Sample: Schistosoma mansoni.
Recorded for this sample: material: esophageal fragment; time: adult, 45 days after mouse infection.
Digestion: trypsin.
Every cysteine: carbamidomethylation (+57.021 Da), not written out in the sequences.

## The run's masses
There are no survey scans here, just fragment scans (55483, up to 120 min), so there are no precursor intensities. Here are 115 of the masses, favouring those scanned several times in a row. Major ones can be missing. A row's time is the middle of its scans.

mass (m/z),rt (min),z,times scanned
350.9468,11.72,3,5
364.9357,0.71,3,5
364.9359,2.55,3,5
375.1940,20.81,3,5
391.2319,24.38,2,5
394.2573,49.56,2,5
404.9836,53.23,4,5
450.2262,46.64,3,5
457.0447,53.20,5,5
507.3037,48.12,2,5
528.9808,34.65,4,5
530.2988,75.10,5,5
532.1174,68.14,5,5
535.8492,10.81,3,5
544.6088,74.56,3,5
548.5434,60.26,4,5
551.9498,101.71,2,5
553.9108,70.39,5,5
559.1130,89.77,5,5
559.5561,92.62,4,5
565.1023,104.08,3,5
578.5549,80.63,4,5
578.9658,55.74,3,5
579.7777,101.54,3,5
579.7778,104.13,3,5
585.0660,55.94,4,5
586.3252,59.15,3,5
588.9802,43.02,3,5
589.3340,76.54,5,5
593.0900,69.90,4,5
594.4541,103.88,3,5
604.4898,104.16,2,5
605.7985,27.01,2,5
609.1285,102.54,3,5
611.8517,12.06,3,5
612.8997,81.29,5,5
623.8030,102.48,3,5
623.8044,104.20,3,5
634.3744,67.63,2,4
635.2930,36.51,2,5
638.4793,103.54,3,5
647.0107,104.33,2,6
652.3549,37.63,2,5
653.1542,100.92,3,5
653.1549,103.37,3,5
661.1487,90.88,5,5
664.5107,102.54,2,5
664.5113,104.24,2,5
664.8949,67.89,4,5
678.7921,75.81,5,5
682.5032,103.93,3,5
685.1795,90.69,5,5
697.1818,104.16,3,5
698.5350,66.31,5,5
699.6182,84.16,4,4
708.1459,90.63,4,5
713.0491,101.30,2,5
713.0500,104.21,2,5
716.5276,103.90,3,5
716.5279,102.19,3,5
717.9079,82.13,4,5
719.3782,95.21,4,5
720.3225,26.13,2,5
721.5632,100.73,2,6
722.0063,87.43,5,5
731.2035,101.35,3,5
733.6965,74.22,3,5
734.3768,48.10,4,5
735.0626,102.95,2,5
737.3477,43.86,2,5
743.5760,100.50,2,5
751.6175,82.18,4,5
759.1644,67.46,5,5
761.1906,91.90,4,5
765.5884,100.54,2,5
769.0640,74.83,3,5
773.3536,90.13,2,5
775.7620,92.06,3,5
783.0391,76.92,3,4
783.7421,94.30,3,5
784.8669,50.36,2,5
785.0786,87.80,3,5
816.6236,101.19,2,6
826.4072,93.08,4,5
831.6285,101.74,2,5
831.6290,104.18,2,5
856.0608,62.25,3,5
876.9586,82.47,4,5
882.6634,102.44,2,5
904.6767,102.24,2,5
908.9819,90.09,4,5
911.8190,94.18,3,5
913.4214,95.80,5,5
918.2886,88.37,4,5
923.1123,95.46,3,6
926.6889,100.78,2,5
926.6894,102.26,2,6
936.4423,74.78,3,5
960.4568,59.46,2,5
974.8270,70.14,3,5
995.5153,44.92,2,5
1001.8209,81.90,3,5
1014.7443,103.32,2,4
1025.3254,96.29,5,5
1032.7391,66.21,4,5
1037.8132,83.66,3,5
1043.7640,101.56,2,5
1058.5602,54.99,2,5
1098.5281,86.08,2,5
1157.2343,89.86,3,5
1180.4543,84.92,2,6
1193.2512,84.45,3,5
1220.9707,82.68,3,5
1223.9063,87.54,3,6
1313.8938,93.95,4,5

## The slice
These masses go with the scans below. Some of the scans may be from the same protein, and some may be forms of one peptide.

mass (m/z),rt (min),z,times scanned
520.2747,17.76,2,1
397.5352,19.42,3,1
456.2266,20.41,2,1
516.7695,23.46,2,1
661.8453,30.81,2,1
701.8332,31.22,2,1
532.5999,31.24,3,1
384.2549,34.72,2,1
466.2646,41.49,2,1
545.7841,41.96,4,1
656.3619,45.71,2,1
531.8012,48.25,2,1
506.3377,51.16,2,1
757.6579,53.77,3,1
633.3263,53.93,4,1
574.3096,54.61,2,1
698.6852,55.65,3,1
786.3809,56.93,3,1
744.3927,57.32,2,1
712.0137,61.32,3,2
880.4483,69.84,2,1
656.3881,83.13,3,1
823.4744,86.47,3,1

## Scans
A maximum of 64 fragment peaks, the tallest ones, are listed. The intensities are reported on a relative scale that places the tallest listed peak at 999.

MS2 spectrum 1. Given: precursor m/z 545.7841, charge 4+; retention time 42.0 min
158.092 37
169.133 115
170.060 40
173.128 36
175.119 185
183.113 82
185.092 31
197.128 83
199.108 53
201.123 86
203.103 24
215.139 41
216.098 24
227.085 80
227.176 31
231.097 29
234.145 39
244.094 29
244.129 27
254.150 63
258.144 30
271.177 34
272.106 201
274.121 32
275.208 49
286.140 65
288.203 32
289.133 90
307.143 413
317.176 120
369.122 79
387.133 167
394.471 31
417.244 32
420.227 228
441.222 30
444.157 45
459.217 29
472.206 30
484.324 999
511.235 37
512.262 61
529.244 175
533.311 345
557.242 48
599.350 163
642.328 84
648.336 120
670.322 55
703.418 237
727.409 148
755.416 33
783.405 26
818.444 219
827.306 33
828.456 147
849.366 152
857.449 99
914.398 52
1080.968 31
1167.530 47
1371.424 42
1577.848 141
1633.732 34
Best match: KCHLNTCPVGIATQDPVLR with an M+1 precursor (secure)
Peak labels:
175.12,y(1)+
288.20,y(2)+
484.32,y(4)+
599.35,y(5)+
727.41,y(6)+
828.46,y(7)+
289.13,b(2)+
914.40,b(7)+
1167.53,b(10)+
158.09,y(1)-NH3+
271.18,y(2)-NH3+
272.11,b(2)-NH3+
254.15,internal PVG

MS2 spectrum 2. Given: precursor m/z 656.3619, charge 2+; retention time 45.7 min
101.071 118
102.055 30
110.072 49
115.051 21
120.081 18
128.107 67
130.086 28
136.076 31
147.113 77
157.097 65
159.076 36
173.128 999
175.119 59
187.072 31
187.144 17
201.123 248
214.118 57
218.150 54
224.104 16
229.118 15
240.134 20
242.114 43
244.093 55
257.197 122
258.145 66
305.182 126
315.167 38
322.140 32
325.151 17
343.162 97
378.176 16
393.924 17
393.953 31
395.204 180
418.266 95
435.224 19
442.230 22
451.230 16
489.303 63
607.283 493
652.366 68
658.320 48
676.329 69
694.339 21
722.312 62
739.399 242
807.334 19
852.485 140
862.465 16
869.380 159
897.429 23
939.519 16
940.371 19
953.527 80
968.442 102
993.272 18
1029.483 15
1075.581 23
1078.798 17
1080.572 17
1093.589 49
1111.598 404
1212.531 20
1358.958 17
Best match: TVGTTLSYAISAK (secure)
Peak labels:
147.11,y(1)+
218.15,y(2)+
305.18,y(3)+
418.27,y(4)+
489.30,y(5)+
652.37,y(6)+
739.40,y(7)+
852.49,y(8)+
953.53,y(9)+
1111.60,y(11)+
201.12,b(2)+
258.15,b(3)+
130.09,y(1)-NH3+
1093.59,y(11)-H2O+
240.13,b(3)-H2O+
442.23,b(5)-H2O+
173.13,a(2)+
159.08,internal GT
322.14,internal SYA
435.22,internal LSYA
136.08,imm Y
Probable second peptide in the scan: VGGEVFDPDGYR, 2+, precursor 655.80. Ions: b(2)+ 157.10, y(1)+ 175.12, b(3)+ 214.12, b(4)+ 343.16, y(3)+ 395.20, y(5)+ 607.28, y(6)+ 722.31, y(7)+ 869.38, y(8)+ 968.44

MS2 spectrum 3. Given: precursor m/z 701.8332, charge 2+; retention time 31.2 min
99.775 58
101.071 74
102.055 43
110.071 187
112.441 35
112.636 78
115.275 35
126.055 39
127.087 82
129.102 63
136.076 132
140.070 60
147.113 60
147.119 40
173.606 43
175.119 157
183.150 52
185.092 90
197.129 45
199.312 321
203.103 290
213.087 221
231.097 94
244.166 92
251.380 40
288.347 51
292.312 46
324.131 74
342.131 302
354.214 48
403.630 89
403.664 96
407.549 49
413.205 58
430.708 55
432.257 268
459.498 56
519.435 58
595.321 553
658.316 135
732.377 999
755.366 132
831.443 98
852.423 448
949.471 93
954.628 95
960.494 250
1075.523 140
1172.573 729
Best match: TEPDEVHYGSLR (secure)
Peak labels:
175.12,y(1)+
432.26,y(4)+
595.32,y(5)+
732.38,y(6)+
831.44,y(7)+
960.49,y(8)+
1075.52,y(9)+
1172.57,y(10)+
231.10,b(2)+
213.09,b(2)-H2O+
203.10,a(2)+
342.13,internal EPD
102.06,imm E
110.07,imm H
136.08,imm Y

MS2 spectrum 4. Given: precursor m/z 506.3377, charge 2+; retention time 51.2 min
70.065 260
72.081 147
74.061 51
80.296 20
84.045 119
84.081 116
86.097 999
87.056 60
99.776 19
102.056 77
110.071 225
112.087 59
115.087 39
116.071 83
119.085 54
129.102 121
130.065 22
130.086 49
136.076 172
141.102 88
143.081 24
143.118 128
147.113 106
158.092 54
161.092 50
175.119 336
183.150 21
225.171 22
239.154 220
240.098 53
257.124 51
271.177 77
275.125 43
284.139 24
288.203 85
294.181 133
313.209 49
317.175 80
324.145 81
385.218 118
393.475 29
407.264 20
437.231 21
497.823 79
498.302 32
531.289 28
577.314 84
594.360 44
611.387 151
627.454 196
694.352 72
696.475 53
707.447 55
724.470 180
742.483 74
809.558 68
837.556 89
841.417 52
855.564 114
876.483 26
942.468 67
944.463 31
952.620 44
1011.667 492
Best match: RLDIIILR (secure)
Peak labels:
175.12,y(1)+
288.20,y(2)+
627.45,y(5)+
742.48,y(6)+
855.56,y(7)+
385.22,b(3)+
498.30,b(4)+
611.39,b(5)+
724.47,b(6)+
837.56,b(7)+
158.09,y(1)-NH3+
271.18,y(2)-NH3+
594.36,b(5)-NH3+
707.45,b(6)-NH3+
696.48,a(6)+
809.56,a(7)+
497.82,p-NH3++
1011.67,p+
86.10,imm L/I
112.09,imm R-NH3

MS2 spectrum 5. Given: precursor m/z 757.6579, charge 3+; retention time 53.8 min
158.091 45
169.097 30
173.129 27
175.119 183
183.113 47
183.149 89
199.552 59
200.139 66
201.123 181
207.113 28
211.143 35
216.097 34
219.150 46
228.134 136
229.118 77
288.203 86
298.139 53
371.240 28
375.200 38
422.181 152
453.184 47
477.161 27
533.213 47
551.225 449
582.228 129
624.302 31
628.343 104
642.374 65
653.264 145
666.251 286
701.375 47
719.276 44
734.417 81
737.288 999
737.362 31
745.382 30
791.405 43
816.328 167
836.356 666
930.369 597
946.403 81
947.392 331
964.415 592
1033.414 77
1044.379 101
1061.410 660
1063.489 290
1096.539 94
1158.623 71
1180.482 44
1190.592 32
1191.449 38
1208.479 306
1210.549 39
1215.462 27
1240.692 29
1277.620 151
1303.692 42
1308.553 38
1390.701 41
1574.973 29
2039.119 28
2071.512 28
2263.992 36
Best match: NNSHEAYNMFVQVADECSR (secure)
Peak labels:
175.12,y(1)+
422.18,y(3)+
551.23,y(4)+
666.25,y(5)+
737.29,y(6)+
836.36,y(7)+
964.42,y(8)+
1063.49,y(9)+
1210.55,y(10)+
453.18,b(4)+
582.23,b(5)+
653.26,b(6)+
816.33,b(7)+
930.37,b(8)+
1061.41,b(9)+
1208.48,b(10)+
158.09,y(1)-NH3+
533.21,y(4)-H2O+
719.28,y(6)-H2O+
946.40,y(8)-H2O+
947.39,y(8)-NH3+
1044.38,b(9)-NH3+
1191.45,b(10)-NH3+
1033.41,a(9)+
1180.48,a(10)+
200.14,internal VQ-CO
228.13,internal VQ
375.20,internal FVQ

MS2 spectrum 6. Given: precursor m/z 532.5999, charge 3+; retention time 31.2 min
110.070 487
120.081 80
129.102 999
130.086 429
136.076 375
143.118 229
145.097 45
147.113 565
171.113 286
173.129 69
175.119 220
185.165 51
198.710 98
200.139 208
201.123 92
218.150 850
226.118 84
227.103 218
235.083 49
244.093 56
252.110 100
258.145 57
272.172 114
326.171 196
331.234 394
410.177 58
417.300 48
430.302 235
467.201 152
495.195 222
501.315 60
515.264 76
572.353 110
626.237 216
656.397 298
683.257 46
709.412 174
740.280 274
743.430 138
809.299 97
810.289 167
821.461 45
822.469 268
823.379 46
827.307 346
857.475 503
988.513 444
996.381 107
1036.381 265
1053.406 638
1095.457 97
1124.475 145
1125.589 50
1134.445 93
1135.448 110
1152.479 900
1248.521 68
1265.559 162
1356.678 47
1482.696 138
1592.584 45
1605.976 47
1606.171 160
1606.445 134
Best match: LGGENHMNSPEVIAK (secure)
Peak labels:
147.11,y(1)+
218.15,y(2)+
331.23,y(3)+
430.30,y(4)+
656.40,y(6)+
743.43,y(7)+
857.48,y(8)+
988.51,y(9)+
1482.70,y(14)+
171.11,b(2)+
1265.56,b(12)+
129.10,y(1)-H2O+
130.09,y(1)-NH3+
201.12,y(2)-NH3+
1248.52,b(12)-NH3+
143.12,a(2)+
200.14,a(3)+
227.10,internal PE
244.09,internal EN
252.11,internal NH
326.17,internal PEV
110.07,imm H

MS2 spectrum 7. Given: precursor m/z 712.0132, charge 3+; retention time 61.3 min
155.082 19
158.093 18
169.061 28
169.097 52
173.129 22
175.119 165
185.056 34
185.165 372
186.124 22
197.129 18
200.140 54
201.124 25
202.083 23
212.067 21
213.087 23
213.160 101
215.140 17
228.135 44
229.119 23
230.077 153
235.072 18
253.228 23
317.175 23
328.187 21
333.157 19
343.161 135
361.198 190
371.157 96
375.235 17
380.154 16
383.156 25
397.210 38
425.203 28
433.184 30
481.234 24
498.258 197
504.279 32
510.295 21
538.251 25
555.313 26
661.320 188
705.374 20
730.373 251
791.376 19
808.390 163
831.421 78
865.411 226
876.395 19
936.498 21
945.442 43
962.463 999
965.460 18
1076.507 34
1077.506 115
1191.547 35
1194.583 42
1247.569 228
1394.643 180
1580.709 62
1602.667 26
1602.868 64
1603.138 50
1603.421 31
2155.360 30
Best match: VLDNLGQFGNNPGFYHWR (secure)
Peak labels:
175.12,y(1)+
361.20,y(2)+
498.26,y(3)+
661.32,y(4)+
808.39,y(5)+
865.41,y(6)+
962.46,y(7)+
1076.51,y(8)+
1247.57,y(10)+
1394.64,y(11)+
213.16,b(2)+
328.19,b(3)+
555.31,b(5)+
158.09,y(1)-NH3+
481.23,y(3)-NH3+
945.44,y(7)-NH3+
425.20,b(4)-NH3+
185.17,a(2)+
155.08,internal PG
200.14,internal NL-CO
201.12,internal LD-CO
202.08,internal DN-CO
228.14,internal NL
229.12,internal LD
230.08,internal DN
333.16,internal GQF
343.16,internal LDN
433.18,internal FGNN

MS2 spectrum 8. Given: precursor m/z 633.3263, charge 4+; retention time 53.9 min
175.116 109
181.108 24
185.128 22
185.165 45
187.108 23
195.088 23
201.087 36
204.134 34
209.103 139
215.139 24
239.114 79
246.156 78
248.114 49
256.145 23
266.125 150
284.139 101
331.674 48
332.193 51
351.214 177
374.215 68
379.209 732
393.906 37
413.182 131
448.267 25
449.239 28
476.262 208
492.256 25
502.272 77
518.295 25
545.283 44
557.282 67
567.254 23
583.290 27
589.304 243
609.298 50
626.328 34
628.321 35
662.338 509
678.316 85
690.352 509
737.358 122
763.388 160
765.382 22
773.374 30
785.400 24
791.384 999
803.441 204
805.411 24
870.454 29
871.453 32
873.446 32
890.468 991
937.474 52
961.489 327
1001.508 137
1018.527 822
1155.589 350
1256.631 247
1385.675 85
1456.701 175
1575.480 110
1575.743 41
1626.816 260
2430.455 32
Best match: HAGLPWELGIAETHQSLTSQQAR (secure)
Peak labels:
175.12,y(1)+
246.16,y(2)+
374.22,y(3)+
502.27,y(4)+
589.30,y(5)+
690.35,y(6)+
803.44,y(7)+
890.47,y(8)+
1018.53,y(9)+
1155.59,y(10)+
1256.63,y(11)+
1385.68,y(12)+
1456.70,y(13)+
785.40,y(14)++
1626.82,y(15)+
870.45,y(16)++
209.10,b(2)+
266.13,b(3)+
379.21,b(4)+
476.26,b(5)+
662.34,b(6)+
331.67,b(6)++
791.38,b(7)+
961.49,b(9)+
873.45,y(8)-NH3+
1001.51,y(9)-NH3+
248.11,b(3)-H2O+
773.37,b(7)-H2O+
181.11,a(2)+
351.21,a(4)+
448.27,a(5)+
763.39,a(7)+
185.13,internal IA
201.09,internal AE
215.14,internal LT
239.11,internal TH
256.15,internal PW-CO
284.14,internal PW
413.18,internal PWE
583.29,internal PWELG

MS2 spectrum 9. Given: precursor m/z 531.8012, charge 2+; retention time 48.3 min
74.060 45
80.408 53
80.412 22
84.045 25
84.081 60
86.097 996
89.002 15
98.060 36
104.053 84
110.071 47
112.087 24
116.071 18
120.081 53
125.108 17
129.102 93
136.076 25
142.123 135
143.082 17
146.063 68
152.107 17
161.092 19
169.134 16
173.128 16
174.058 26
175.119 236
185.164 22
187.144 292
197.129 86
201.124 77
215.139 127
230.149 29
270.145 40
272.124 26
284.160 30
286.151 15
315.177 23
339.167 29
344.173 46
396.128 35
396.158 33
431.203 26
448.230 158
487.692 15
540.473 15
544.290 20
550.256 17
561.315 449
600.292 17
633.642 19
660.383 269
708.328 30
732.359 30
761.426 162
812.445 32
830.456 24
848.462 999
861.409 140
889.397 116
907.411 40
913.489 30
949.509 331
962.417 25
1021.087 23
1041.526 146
Best match: ITSTVLSWR (secure)
Peak labels:
175.12,y(1)+
448.23,y(3)+
561.32,y(4)+
660.38,y(5)+
761.43,y(6)+
848.46,y(7)+
949.51,y(8)+
215.14,b(2)+
344.17,y(2)-NH3+
431.20,y(3)-NH3+
544.29,y(4)-NH3+
830.46,y(7)-H2O+
197.13,b(2)-H2O+
284.16,b(3)-H2O+
187.14,a(2)+
173.13,internal TV-CO
201.12,internal TV
74.06,imm T
86.10,imm L/I
112.09,imm R-NH3

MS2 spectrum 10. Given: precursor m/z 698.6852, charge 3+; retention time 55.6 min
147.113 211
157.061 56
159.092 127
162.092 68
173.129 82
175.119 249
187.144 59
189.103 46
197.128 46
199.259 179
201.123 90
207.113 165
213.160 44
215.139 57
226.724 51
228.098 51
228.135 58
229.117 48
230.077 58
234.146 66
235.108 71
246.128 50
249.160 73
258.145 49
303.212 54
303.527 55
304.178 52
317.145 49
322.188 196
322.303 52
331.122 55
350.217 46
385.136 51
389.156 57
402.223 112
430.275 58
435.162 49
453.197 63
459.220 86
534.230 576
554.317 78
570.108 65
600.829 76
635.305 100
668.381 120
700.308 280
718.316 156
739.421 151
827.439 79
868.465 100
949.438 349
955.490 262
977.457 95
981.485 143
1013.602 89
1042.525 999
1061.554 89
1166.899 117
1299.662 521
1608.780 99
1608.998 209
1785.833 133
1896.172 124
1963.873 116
Best match: FSTGAMSLGSISSEAHTALAR (probable)
Peak labels:
175.12,y(1)+
430.28,y(4)+
668.38,y(6)+
739.42,y(7)+
868.47,y(8)+
955.49,y(9)+
1042.53,y(10)+
1299.66,y(13)+
235.11,b(2)+
207.11,a(2)+
258.15,internal SLG
317.15,internal STGA

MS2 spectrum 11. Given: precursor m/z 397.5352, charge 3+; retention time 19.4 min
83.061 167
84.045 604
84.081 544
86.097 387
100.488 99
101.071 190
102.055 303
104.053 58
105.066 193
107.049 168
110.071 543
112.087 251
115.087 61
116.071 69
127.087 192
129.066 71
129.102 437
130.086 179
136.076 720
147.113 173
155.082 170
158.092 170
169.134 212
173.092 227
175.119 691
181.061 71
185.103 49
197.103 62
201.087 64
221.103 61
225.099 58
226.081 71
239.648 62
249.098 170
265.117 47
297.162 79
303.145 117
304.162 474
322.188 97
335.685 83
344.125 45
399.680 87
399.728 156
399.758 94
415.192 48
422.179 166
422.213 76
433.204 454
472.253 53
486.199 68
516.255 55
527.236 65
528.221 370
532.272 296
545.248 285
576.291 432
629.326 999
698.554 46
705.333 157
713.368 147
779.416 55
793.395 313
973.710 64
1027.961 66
Best match: QNYRPVEER (secure)
Peak labels:
175.12,y(1)+
304.16,y(2)+
433.20,y(3)+
532.27,y(4)+
629.33,y(5)+
158.09,y(1)-NH3+
415.19,y(3)-H2O+
225.10,b(2)-H2O+
226.08,b(2)-NH3+
545.25,b(4)-NH3+
101.07,a(1)+
84.05,imm E-H2O
102.06,imm E
112.09,imm R-NH3
136.08,imm Y

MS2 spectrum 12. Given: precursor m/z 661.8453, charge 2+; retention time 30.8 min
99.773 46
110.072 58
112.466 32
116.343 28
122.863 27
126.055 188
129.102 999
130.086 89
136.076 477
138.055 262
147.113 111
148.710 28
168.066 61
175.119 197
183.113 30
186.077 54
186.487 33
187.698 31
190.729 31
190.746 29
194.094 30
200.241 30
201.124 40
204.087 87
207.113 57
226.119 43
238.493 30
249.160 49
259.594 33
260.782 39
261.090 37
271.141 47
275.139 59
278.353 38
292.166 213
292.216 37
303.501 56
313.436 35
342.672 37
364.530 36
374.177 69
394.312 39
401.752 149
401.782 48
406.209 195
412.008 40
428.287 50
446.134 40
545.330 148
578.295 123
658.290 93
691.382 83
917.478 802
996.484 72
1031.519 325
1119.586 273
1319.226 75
Best match: YKNPEICSAIK (secure)
Peak labels:
147.11,y(1)+
578.30,y(5)+
691.38,y(6)+
917.48,y(8)+
1031.52,y(9)+
292.17,b(2)+
406.21,b(3)+
129.10,y(1)-H2O+
130.09,y(1)-NH3+
275.14,b(2)-NH3+
658.29,internal PEICSA
136.08,imm Y

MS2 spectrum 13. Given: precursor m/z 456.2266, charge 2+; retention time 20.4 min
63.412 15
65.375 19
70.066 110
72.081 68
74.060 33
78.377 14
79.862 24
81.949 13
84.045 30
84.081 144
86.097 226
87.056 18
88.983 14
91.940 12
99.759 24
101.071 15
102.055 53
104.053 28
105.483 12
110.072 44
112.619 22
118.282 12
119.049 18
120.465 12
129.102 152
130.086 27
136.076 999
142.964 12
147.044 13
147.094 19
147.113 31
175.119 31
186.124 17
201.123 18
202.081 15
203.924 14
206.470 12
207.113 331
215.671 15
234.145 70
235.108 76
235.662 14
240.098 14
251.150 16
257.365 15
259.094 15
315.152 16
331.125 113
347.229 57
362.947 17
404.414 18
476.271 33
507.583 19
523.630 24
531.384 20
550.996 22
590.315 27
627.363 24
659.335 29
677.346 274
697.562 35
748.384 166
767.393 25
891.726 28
Best match: YASNELSK (secure)
Peak labels:
147.11,y(1)+
234.15,y(2)+
347.23,y(3)+
476.27,y(4)+
590.32,y(5)+
677.35,y(6)+
748.38,y(7)+
235.11,b(2)+
129.10,y(1)-H2O+
130.09,y(1)-NH3+
659.34,y(6)-H2O+
207.11,a(2)+
201.12,internal LS
202.08,internal SN
331.13,internal SNE
84.05,imm E-H2O
84.08,imm K-NH3
86.10,imm L/I
87.06,imm N
102.06,imm E
136.08,imm Y

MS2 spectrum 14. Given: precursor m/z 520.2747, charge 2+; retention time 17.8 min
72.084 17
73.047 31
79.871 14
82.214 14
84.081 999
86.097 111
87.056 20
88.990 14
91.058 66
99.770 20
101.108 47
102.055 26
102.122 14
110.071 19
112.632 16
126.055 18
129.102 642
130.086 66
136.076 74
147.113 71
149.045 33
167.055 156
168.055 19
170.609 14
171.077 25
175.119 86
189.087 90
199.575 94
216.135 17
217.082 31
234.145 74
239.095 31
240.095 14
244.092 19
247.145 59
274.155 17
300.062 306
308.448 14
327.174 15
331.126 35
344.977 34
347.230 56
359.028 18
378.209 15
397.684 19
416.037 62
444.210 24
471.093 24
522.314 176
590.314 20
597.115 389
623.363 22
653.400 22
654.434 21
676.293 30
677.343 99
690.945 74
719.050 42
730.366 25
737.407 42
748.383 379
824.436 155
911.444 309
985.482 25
Against scan 13, this peptide measures about 128.10 Da heavier. The peaks in common include that scan's y(1)+, y(2)+, y(3)+, y(5)+, y(6)+ and y(7)+.
Best match: KYASNELSK (secure)
Peak labels:
147.11,y(1)+
234.15,y(2)+
347.23,y(3)+
590.31,y(5)+
677.34,y(6)+
748.38,y(7)+
911.44,y(8)+
129.10,y(1)-H2O+
130.09,y(1)-NH3+
216.14,y(2)-H2O+
730.37,y(7)-H2O+
274.16,b(2)-H2O+
676.29,b(6)-NH3+
101.11,a(1)+
331.13,internal SNE
444.21,internal SNEL
84.08,imm K-NH3
86.10,imm L/I
87.06,imm N
102.06,imm E
136.08,imm Y

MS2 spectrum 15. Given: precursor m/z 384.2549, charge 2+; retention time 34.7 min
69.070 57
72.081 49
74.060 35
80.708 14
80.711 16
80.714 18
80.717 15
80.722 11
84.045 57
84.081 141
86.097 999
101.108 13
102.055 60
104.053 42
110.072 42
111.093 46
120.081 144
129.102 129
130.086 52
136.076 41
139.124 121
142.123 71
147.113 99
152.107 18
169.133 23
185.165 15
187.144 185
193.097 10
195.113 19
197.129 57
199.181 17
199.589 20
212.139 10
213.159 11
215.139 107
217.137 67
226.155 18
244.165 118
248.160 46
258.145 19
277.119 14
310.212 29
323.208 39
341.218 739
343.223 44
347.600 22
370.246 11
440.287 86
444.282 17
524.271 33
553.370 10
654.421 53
Best match: ITIVPPK (secure)
Peak labels:
147.11,y(1)+
244.17,y(2)+
341.22,y(3)+
440.29,y(4)+
553.37,y(5)+
654.42,y(6)+
215.14,b(2)+
129.10,y(1)-H2O+
130.09,y(1)-NH3+
226.16,y(2)-H2O+
323.21,y(3)-H2O+
197.13,b(2)-H2O+
310.21,b(3)-H2O+
187.14,a(2)+
185.17,internal IV-CO
195.11,internal PP
213.16,internal IV
72.08,imm V
74.06,imm T
84.08,imm K-NH3
86.10,imm L/I
101.11,imm K

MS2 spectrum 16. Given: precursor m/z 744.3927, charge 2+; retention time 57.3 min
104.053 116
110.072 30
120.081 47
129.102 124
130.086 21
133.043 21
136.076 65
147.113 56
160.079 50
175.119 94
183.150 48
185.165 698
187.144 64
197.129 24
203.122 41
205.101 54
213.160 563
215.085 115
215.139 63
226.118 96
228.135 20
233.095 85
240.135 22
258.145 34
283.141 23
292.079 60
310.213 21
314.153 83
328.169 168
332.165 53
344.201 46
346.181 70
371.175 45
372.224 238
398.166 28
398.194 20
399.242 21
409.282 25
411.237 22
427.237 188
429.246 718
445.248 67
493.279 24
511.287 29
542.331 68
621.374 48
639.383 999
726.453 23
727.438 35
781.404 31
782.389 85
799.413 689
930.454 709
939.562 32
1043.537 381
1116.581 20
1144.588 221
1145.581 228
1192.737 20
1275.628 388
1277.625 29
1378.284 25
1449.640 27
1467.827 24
Best match: IVMTLMCPIGPQK (secure)
Peak labels:
147.11,y(1)+
372.22,y(3)+
429.25,y(4)+
542.33,y(5)+
639.38,y(6)+
799.41,y(7)+
930.45,y(8)+
1043.54,y(9)+
1144.59,y(10)+
1275.63,y(11)+
213.16,b(2)+
344.20,b(3)+
445.25,b(4)+
129.10,y(1)-H2O+
130.09,y(1)-NH3+
258.15,y(2)-NH3+
411.24,y(4)-H2O+
782.39,y(7)-NH3+
427.24,b(4)-H2O+
185.17,a(2)+
187.14,internal TL-CO
197.13,internal TL-H2O
205.10,internal MT-CO
215.09,internal MT-H2O
215.14,internal TL
226.12,internal PQ
233.10,internal MT
283.14,internal GPQ
292.08,internal MC
314.15,internal VMT-H2O
328.17,internal MTL-H2O
332.17,internal VMT
346.18,internal MTL
371.18,internal CPI
493.28,internal PIGPQ
104.05,imm M
133.04,imm C(cam)

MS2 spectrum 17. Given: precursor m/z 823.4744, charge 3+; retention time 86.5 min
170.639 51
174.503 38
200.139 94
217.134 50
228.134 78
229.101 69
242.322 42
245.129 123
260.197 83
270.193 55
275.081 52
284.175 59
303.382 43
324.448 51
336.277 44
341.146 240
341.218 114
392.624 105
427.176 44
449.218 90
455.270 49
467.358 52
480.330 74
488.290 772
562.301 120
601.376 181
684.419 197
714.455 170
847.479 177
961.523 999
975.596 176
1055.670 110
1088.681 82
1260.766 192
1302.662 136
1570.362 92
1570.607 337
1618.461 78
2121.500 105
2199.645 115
Best match: RLPLFGYNPENINLLILPMLK (probable)
Peak labels:
260.20,y(2)+
488.29,y(4)+
601.38,y(5)+
714.46,y(6)+
270.19,b(2)+
480.33,b(4)+
684.42,b(6)+
847.48,b(7)+
961.52,b(8)+
200.14,internal NI-CO
228.13,internal NI
229.10,internal PM
245.13,internal ML
341.15,internal NPE
341.22,internal INL
455.27,internal ILPM

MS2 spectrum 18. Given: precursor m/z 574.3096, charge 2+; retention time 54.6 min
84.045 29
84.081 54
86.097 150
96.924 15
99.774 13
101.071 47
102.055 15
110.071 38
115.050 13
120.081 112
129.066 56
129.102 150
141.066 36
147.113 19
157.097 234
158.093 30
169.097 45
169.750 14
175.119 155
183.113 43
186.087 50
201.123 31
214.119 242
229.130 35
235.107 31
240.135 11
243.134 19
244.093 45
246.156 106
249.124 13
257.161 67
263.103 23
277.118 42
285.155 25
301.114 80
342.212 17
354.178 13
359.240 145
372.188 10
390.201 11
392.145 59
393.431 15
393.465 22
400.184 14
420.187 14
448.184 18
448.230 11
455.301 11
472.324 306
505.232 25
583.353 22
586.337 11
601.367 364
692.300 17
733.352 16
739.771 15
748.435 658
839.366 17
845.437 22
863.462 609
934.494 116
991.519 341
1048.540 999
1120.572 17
Best match: VGGADFEILAR (secure)
Peak labels:
175.12,y(1)+
246.16,y(2)+
359.24,y(3)+
472.32,y(4)+
601.37,y(5)+
748.44,y(6)+
863.46,y(7)+
934.49,y(8)+
991.52,y(9)+
1048.54,y(10)+
157.10,b(2)+
214.12,b(3)+
285.16,b(4)+
400.18,b(5)+
158.09,y(1)-NH3+
229.13,y(2)-NH3+
342.21,y(3)-NH3+
455.30,y(4)-NH3+
583.35,y(5)-H2O+
129.10,a(2)+
257.16,a(4)+
372.19,a(5)+
101.07,internal GA-CO
115.05,internal GG
129.07,internal GA
186.09,internal GGA
235.11,internal DF-CO
243.13,internal EI
244.09,internal GAD
249.12,internal FE-CO
263.10,internal DF
277.12,internal FE
301.11,internal GGAD
390.20,internal FEI
392.15,internal DFE
505.23,internal DFEI
84.05,imm E-H2O
86.10,imm L/I
102.06,imm E
120.08,imm F

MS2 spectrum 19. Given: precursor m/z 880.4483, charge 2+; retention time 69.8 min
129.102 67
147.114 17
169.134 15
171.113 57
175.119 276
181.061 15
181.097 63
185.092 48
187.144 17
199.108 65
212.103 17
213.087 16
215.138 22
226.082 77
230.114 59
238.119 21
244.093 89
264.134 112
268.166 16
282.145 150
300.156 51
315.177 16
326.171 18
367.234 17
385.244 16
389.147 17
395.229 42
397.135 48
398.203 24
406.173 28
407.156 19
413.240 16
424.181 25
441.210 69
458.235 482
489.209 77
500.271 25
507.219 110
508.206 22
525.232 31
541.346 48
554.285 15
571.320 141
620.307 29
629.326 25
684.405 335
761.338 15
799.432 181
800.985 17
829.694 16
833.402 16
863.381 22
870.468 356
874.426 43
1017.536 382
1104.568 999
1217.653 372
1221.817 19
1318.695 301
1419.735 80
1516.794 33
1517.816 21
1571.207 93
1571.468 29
Best match: ENPTTLSFADLLPADR (secure)
Peak labels:
175.12,y(1)+
458.24,y(4)+
571.32,y(5)+
684.41,y(6)+
799.43,y(7)+
870.47,y(8)+
1017.54,y(9)+
1104.57,y(10)+
1217.65,y(11)+
1318.70,y(12)+
1419.74,y(13)+
1516.79,y(14)+
244.09,b(2)+
441.21,y(4)-NH3+
500.27,y(9)-H2O++
226.08,b(2)-H2O+
424.18,b(4)-H2O+
525.23,b(5)-H2O+
171.11,internal PT-CO
181.10,internal PT-H2O
187.14,internal TL-CO
199.11,internal PT
212.10,internal NP
215.14,internal TL
282.15,internal PTT-H2O
300.16,internal PTT
413.24,internal PTTL

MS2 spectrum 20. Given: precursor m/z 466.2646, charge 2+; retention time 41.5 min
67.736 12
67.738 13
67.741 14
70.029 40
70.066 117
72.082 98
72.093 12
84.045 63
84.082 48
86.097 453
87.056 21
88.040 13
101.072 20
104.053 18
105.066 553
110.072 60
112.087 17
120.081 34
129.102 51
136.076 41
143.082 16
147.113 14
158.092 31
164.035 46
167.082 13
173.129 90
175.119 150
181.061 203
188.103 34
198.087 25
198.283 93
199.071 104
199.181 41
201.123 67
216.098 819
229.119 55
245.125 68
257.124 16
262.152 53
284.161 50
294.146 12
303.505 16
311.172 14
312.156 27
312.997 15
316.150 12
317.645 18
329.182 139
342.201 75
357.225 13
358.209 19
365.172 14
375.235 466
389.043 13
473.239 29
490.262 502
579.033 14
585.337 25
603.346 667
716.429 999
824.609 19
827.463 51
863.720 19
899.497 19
Best match: SQLIDLSR (secure)
Peak labels:
175.12,y(1)+
262.15,y(2)+
375.24,y(3)+
490.26,y(4)+
603.35,y(5)+
716.43,y(6)+
216.10,b(2)+
329.18,b(3)+
158.09,y(1)-NH3+
245.13,y(2)-NH3+
357.23,y(3)-H2O+
358.21,y(3)-NH3+
473.24,y(4)-NH3+
585.34,y(5)-H2O+
827.46,y(7)-NH3+
198.09,b(2)-H2O+
199.07,b(2)-NH3+
311.17,b(3)-H2O+
312.16,b(3)-NH3+
188.10,a(2)+
173.13,internal LS-CO
201.12,internal LS
229.12,internal ID
316.15,internal DLS
342.20,internal LID
84.05,imm Q-NH3
86.10,imm L/I
88.04,imm D
101.07,imm Q
112.09,imm R-NH3

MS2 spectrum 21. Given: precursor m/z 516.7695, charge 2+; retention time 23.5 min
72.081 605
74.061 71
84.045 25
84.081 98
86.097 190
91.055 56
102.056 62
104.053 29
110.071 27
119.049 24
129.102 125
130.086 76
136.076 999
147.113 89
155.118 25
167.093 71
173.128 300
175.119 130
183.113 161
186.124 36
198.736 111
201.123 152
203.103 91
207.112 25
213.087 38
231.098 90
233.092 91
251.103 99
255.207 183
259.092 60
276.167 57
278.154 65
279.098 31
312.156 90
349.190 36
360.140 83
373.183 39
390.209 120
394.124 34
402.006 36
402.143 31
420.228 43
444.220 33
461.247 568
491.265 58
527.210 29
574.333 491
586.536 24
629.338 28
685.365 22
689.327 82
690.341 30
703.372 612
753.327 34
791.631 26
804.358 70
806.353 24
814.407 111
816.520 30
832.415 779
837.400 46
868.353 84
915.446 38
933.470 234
Best match: VTEEIANTR (secure)
Peak labels:
175.12,y(1)+
276.17,y(2)+
390.21,y(3)+
461.25,y(4)+
574.33,y(5)+
703.37,y(6)+
832.42,y(7)+
933.47,y(8)+
201.12,b(2)+
373.18,y(3)-NH3+
444.22,y(4)-NH3+
685.37,y(6)-H2O+
814.41,y(7)-H2O+
915.45,y(8)-H2O+
183.11,b(2)-H2O+
312.16,b(3)-H2O+
173.13,a(2)+
203.10,internal TE-CO
213.09,internal TE-H2O
231.10,internal TE
259.09,internal EE
360.14,internal TEE
72.08,imm V
74.06,imm T
84.05,imm E-H2O
86.10,imm L/I
102.06,imm E
Probable second peptide in the scan: YDDM(ox)AAAMK, 2+, precursor 516.21. Ions: y(1)+ 147.11, y(2)+ 278.15, b(2)+ 279.10, y(3)+ 349.19, b(3)+ 394.12, y(4)+ 420.23, y(5)+ 491.27, y(7)+ 753.33, y(8)+ 868.35

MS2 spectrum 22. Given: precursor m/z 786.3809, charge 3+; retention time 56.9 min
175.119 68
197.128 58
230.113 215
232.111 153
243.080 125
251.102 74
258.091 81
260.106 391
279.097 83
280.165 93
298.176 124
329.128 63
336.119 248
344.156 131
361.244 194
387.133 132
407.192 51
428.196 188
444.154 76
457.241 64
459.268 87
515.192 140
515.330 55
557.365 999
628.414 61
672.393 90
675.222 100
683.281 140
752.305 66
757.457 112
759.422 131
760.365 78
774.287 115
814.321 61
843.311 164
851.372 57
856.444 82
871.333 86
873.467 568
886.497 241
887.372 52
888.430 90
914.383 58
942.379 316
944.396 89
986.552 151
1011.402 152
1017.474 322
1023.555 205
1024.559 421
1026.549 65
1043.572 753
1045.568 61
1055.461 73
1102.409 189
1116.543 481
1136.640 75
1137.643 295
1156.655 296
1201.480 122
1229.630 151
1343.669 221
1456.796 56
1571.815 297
Best match: VCPAPCEGACVLGINSDPVTIK (secure)
Peak labels:
361.24,y(3)+
557.37,y(5)+
672.39,y(6)+
759.42,y(7)+
873.47,y(8)+
986.55,y(9)+
1043.57,y(10)+
1156.66,y(11)+
260.11,b(2)+
428.20,b(4)+
814.32,b(7)+
942.38,b(9)+
1102.41,b(10)+
1201.48,b(11)+
856.44,y(8)-NH3+
1026.55,y(10)-NH3+
232.11,a(2)+
914.38,a(9)+
197.13,internal PV
258.09,internal CP
280.17,internal PVT-H2O
298.18,internal PVT
329.13,internal CPA
387.13,internal PCE
444.15,internal PCEG
515.19,internal PCEGA
675.22,internal PCEGAC
Probable second peptide in the scan: TQNIVEQWDNLGR, 2+, precursor 786.89. Ions: y(1)+ 175.12, b(2)+ 230.11, b(3)+ 344.16, b(4)+ 457.24, y(4)+ 459.27, y(7)+ 888.43, y(8)+ 1017.47, y(9)+ 1116.54, y(10)+ 1229.63, y(11)+ 1343.67

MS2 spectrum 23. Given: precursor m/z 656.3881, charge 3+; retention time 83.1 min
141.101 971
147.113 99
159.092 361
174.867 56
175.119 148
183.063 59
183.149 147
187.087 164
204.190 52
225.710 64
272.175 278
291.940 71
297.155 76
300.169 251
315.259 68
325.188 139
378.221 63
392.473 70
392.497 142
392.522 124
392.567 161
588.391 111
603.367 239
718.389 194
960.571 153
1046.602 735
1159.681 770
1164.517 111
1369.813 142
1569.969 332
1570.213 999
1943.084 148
Best match: LWLANPILSLKDMALLR (probable)
Peak labels:
175.12,y(1)+
603.37,y(5)+
718.39,y(6)+
1046.60,y(9)+
1159.68,y(10)+
1369.81,y(12)+
300.17,b(2)+
272.18,a(2)+
325.19,internal NPI
159.09,imm W

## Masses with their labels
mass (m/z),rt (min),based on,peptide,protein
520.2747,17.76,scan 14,KYASNELSK,glutamate synthase (NADH) (A0A3Q0KL96)
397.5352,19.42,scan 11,QNYRPVEER,glutamate synthase (NADH) (A0A3Q0KL96)
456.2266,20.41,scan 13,YASNELSK,glutamate synthase (NADH) (A0A3Q0KL96)
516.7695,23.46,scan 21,VTEEIANTR,glutamate synthase (NADH) (A0A3Q0KL96)
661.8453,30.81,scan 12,YKNPEICSAIK,glutamate synthase (NADH) (A0A3Q0KL96)
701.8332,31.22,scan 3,TEPDEVHYGSLR,glutamate synthase (NADH) (A0A3Q0KL96)
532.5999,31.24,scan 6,LGGENHMNSPEVIAK,glutamate synthase (NADH) (A0A3Q0KL96)
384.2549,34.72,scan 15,ITIVPPK,glutamate synthase (NADH) (A0A3Q0KL96)
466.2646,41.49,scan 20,SQLIDLSR,glutamate synthase (NADH) (A0A3Q0KL96)
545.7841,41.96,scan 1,KCHLNTCPVGIATQDPVLR with an M+1 precursor,glutamate synthase (NADH) (A0A3Q0KL96)
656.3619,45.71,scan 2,TVGTTLSYAISAK,glutamate synthase (NADH) (A0A3Q0KL96)
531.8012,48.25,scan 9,ITSTVLSWR,glutamate synthase (NADH) (A0A3Q0KL96)
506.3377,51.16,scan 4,RLDIIILR,glutamate synthase (NADH) (A0A3Q0KL96)
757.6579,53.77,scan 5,NNSHEAYNMFVQVADECSR,glutamate synthase (NADH) (A0A3Q0KL96)
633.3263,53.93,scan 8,HAGLPWELGIAETHQSLTSQQAR,glutamate synthase (NADH) (A0A3Q0KL96)
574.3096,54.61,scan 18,VGGADFEILAR,glutamate synthase (NADH) (A0A3Q0KL96)
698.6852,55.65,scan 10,FSTGAMSLGSISSEAHTALAR,glutamate synthase (NADH) (A0A3Q0KL96)
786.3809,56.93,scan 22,VCPAPCEGACVLGINSDPVTIK,glutamate synthase (NADH) (A0A3Q0KL96)
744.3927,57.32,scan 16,IVMTLMCPIGPQK,glutamate synthase (NADH) (A0A3Q0KL96)
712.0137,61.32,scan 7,VLDNLGQFGNNPGFYHWR,glutamate synthase (NADH) (A0A3Q0KL96)
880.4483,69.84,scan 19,ENPTTLSFADLLPADR,glutamate synthase (NADH) (A0A3Q0KL96)
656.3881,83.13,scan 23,LWLANPILSLKDMALLR,glutamate synthase (NADH) (A0A3Q0KL96)
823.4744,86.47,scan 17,RLPLFGYNPENINLLILPMLK,glutamate synthase (NADH) (A0A3Q0KL96)

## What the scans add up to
- Scans 1, 2, 3, 4, 5, 6, 7, 8, 9, 10, 11, 12, 13, 14, 15, 16, 17, 18, 19, 20, 21, 22 and 23: 23 peptides of glutamate synthase (NADH) (A0A3Q0KL96). These scans cover residues 180-188, 486-506, 554-566, 579-595, 610-618, 809-819, 839-871, 878-896, 928-948, 969-979, 1020-1028, 1111-1133, 1178-1196, 1250-1257, 1262-1273, 1283-1306, 1339-1351, 1404-1410, 1634-1642 and 1718-1739 of its 2159 residues.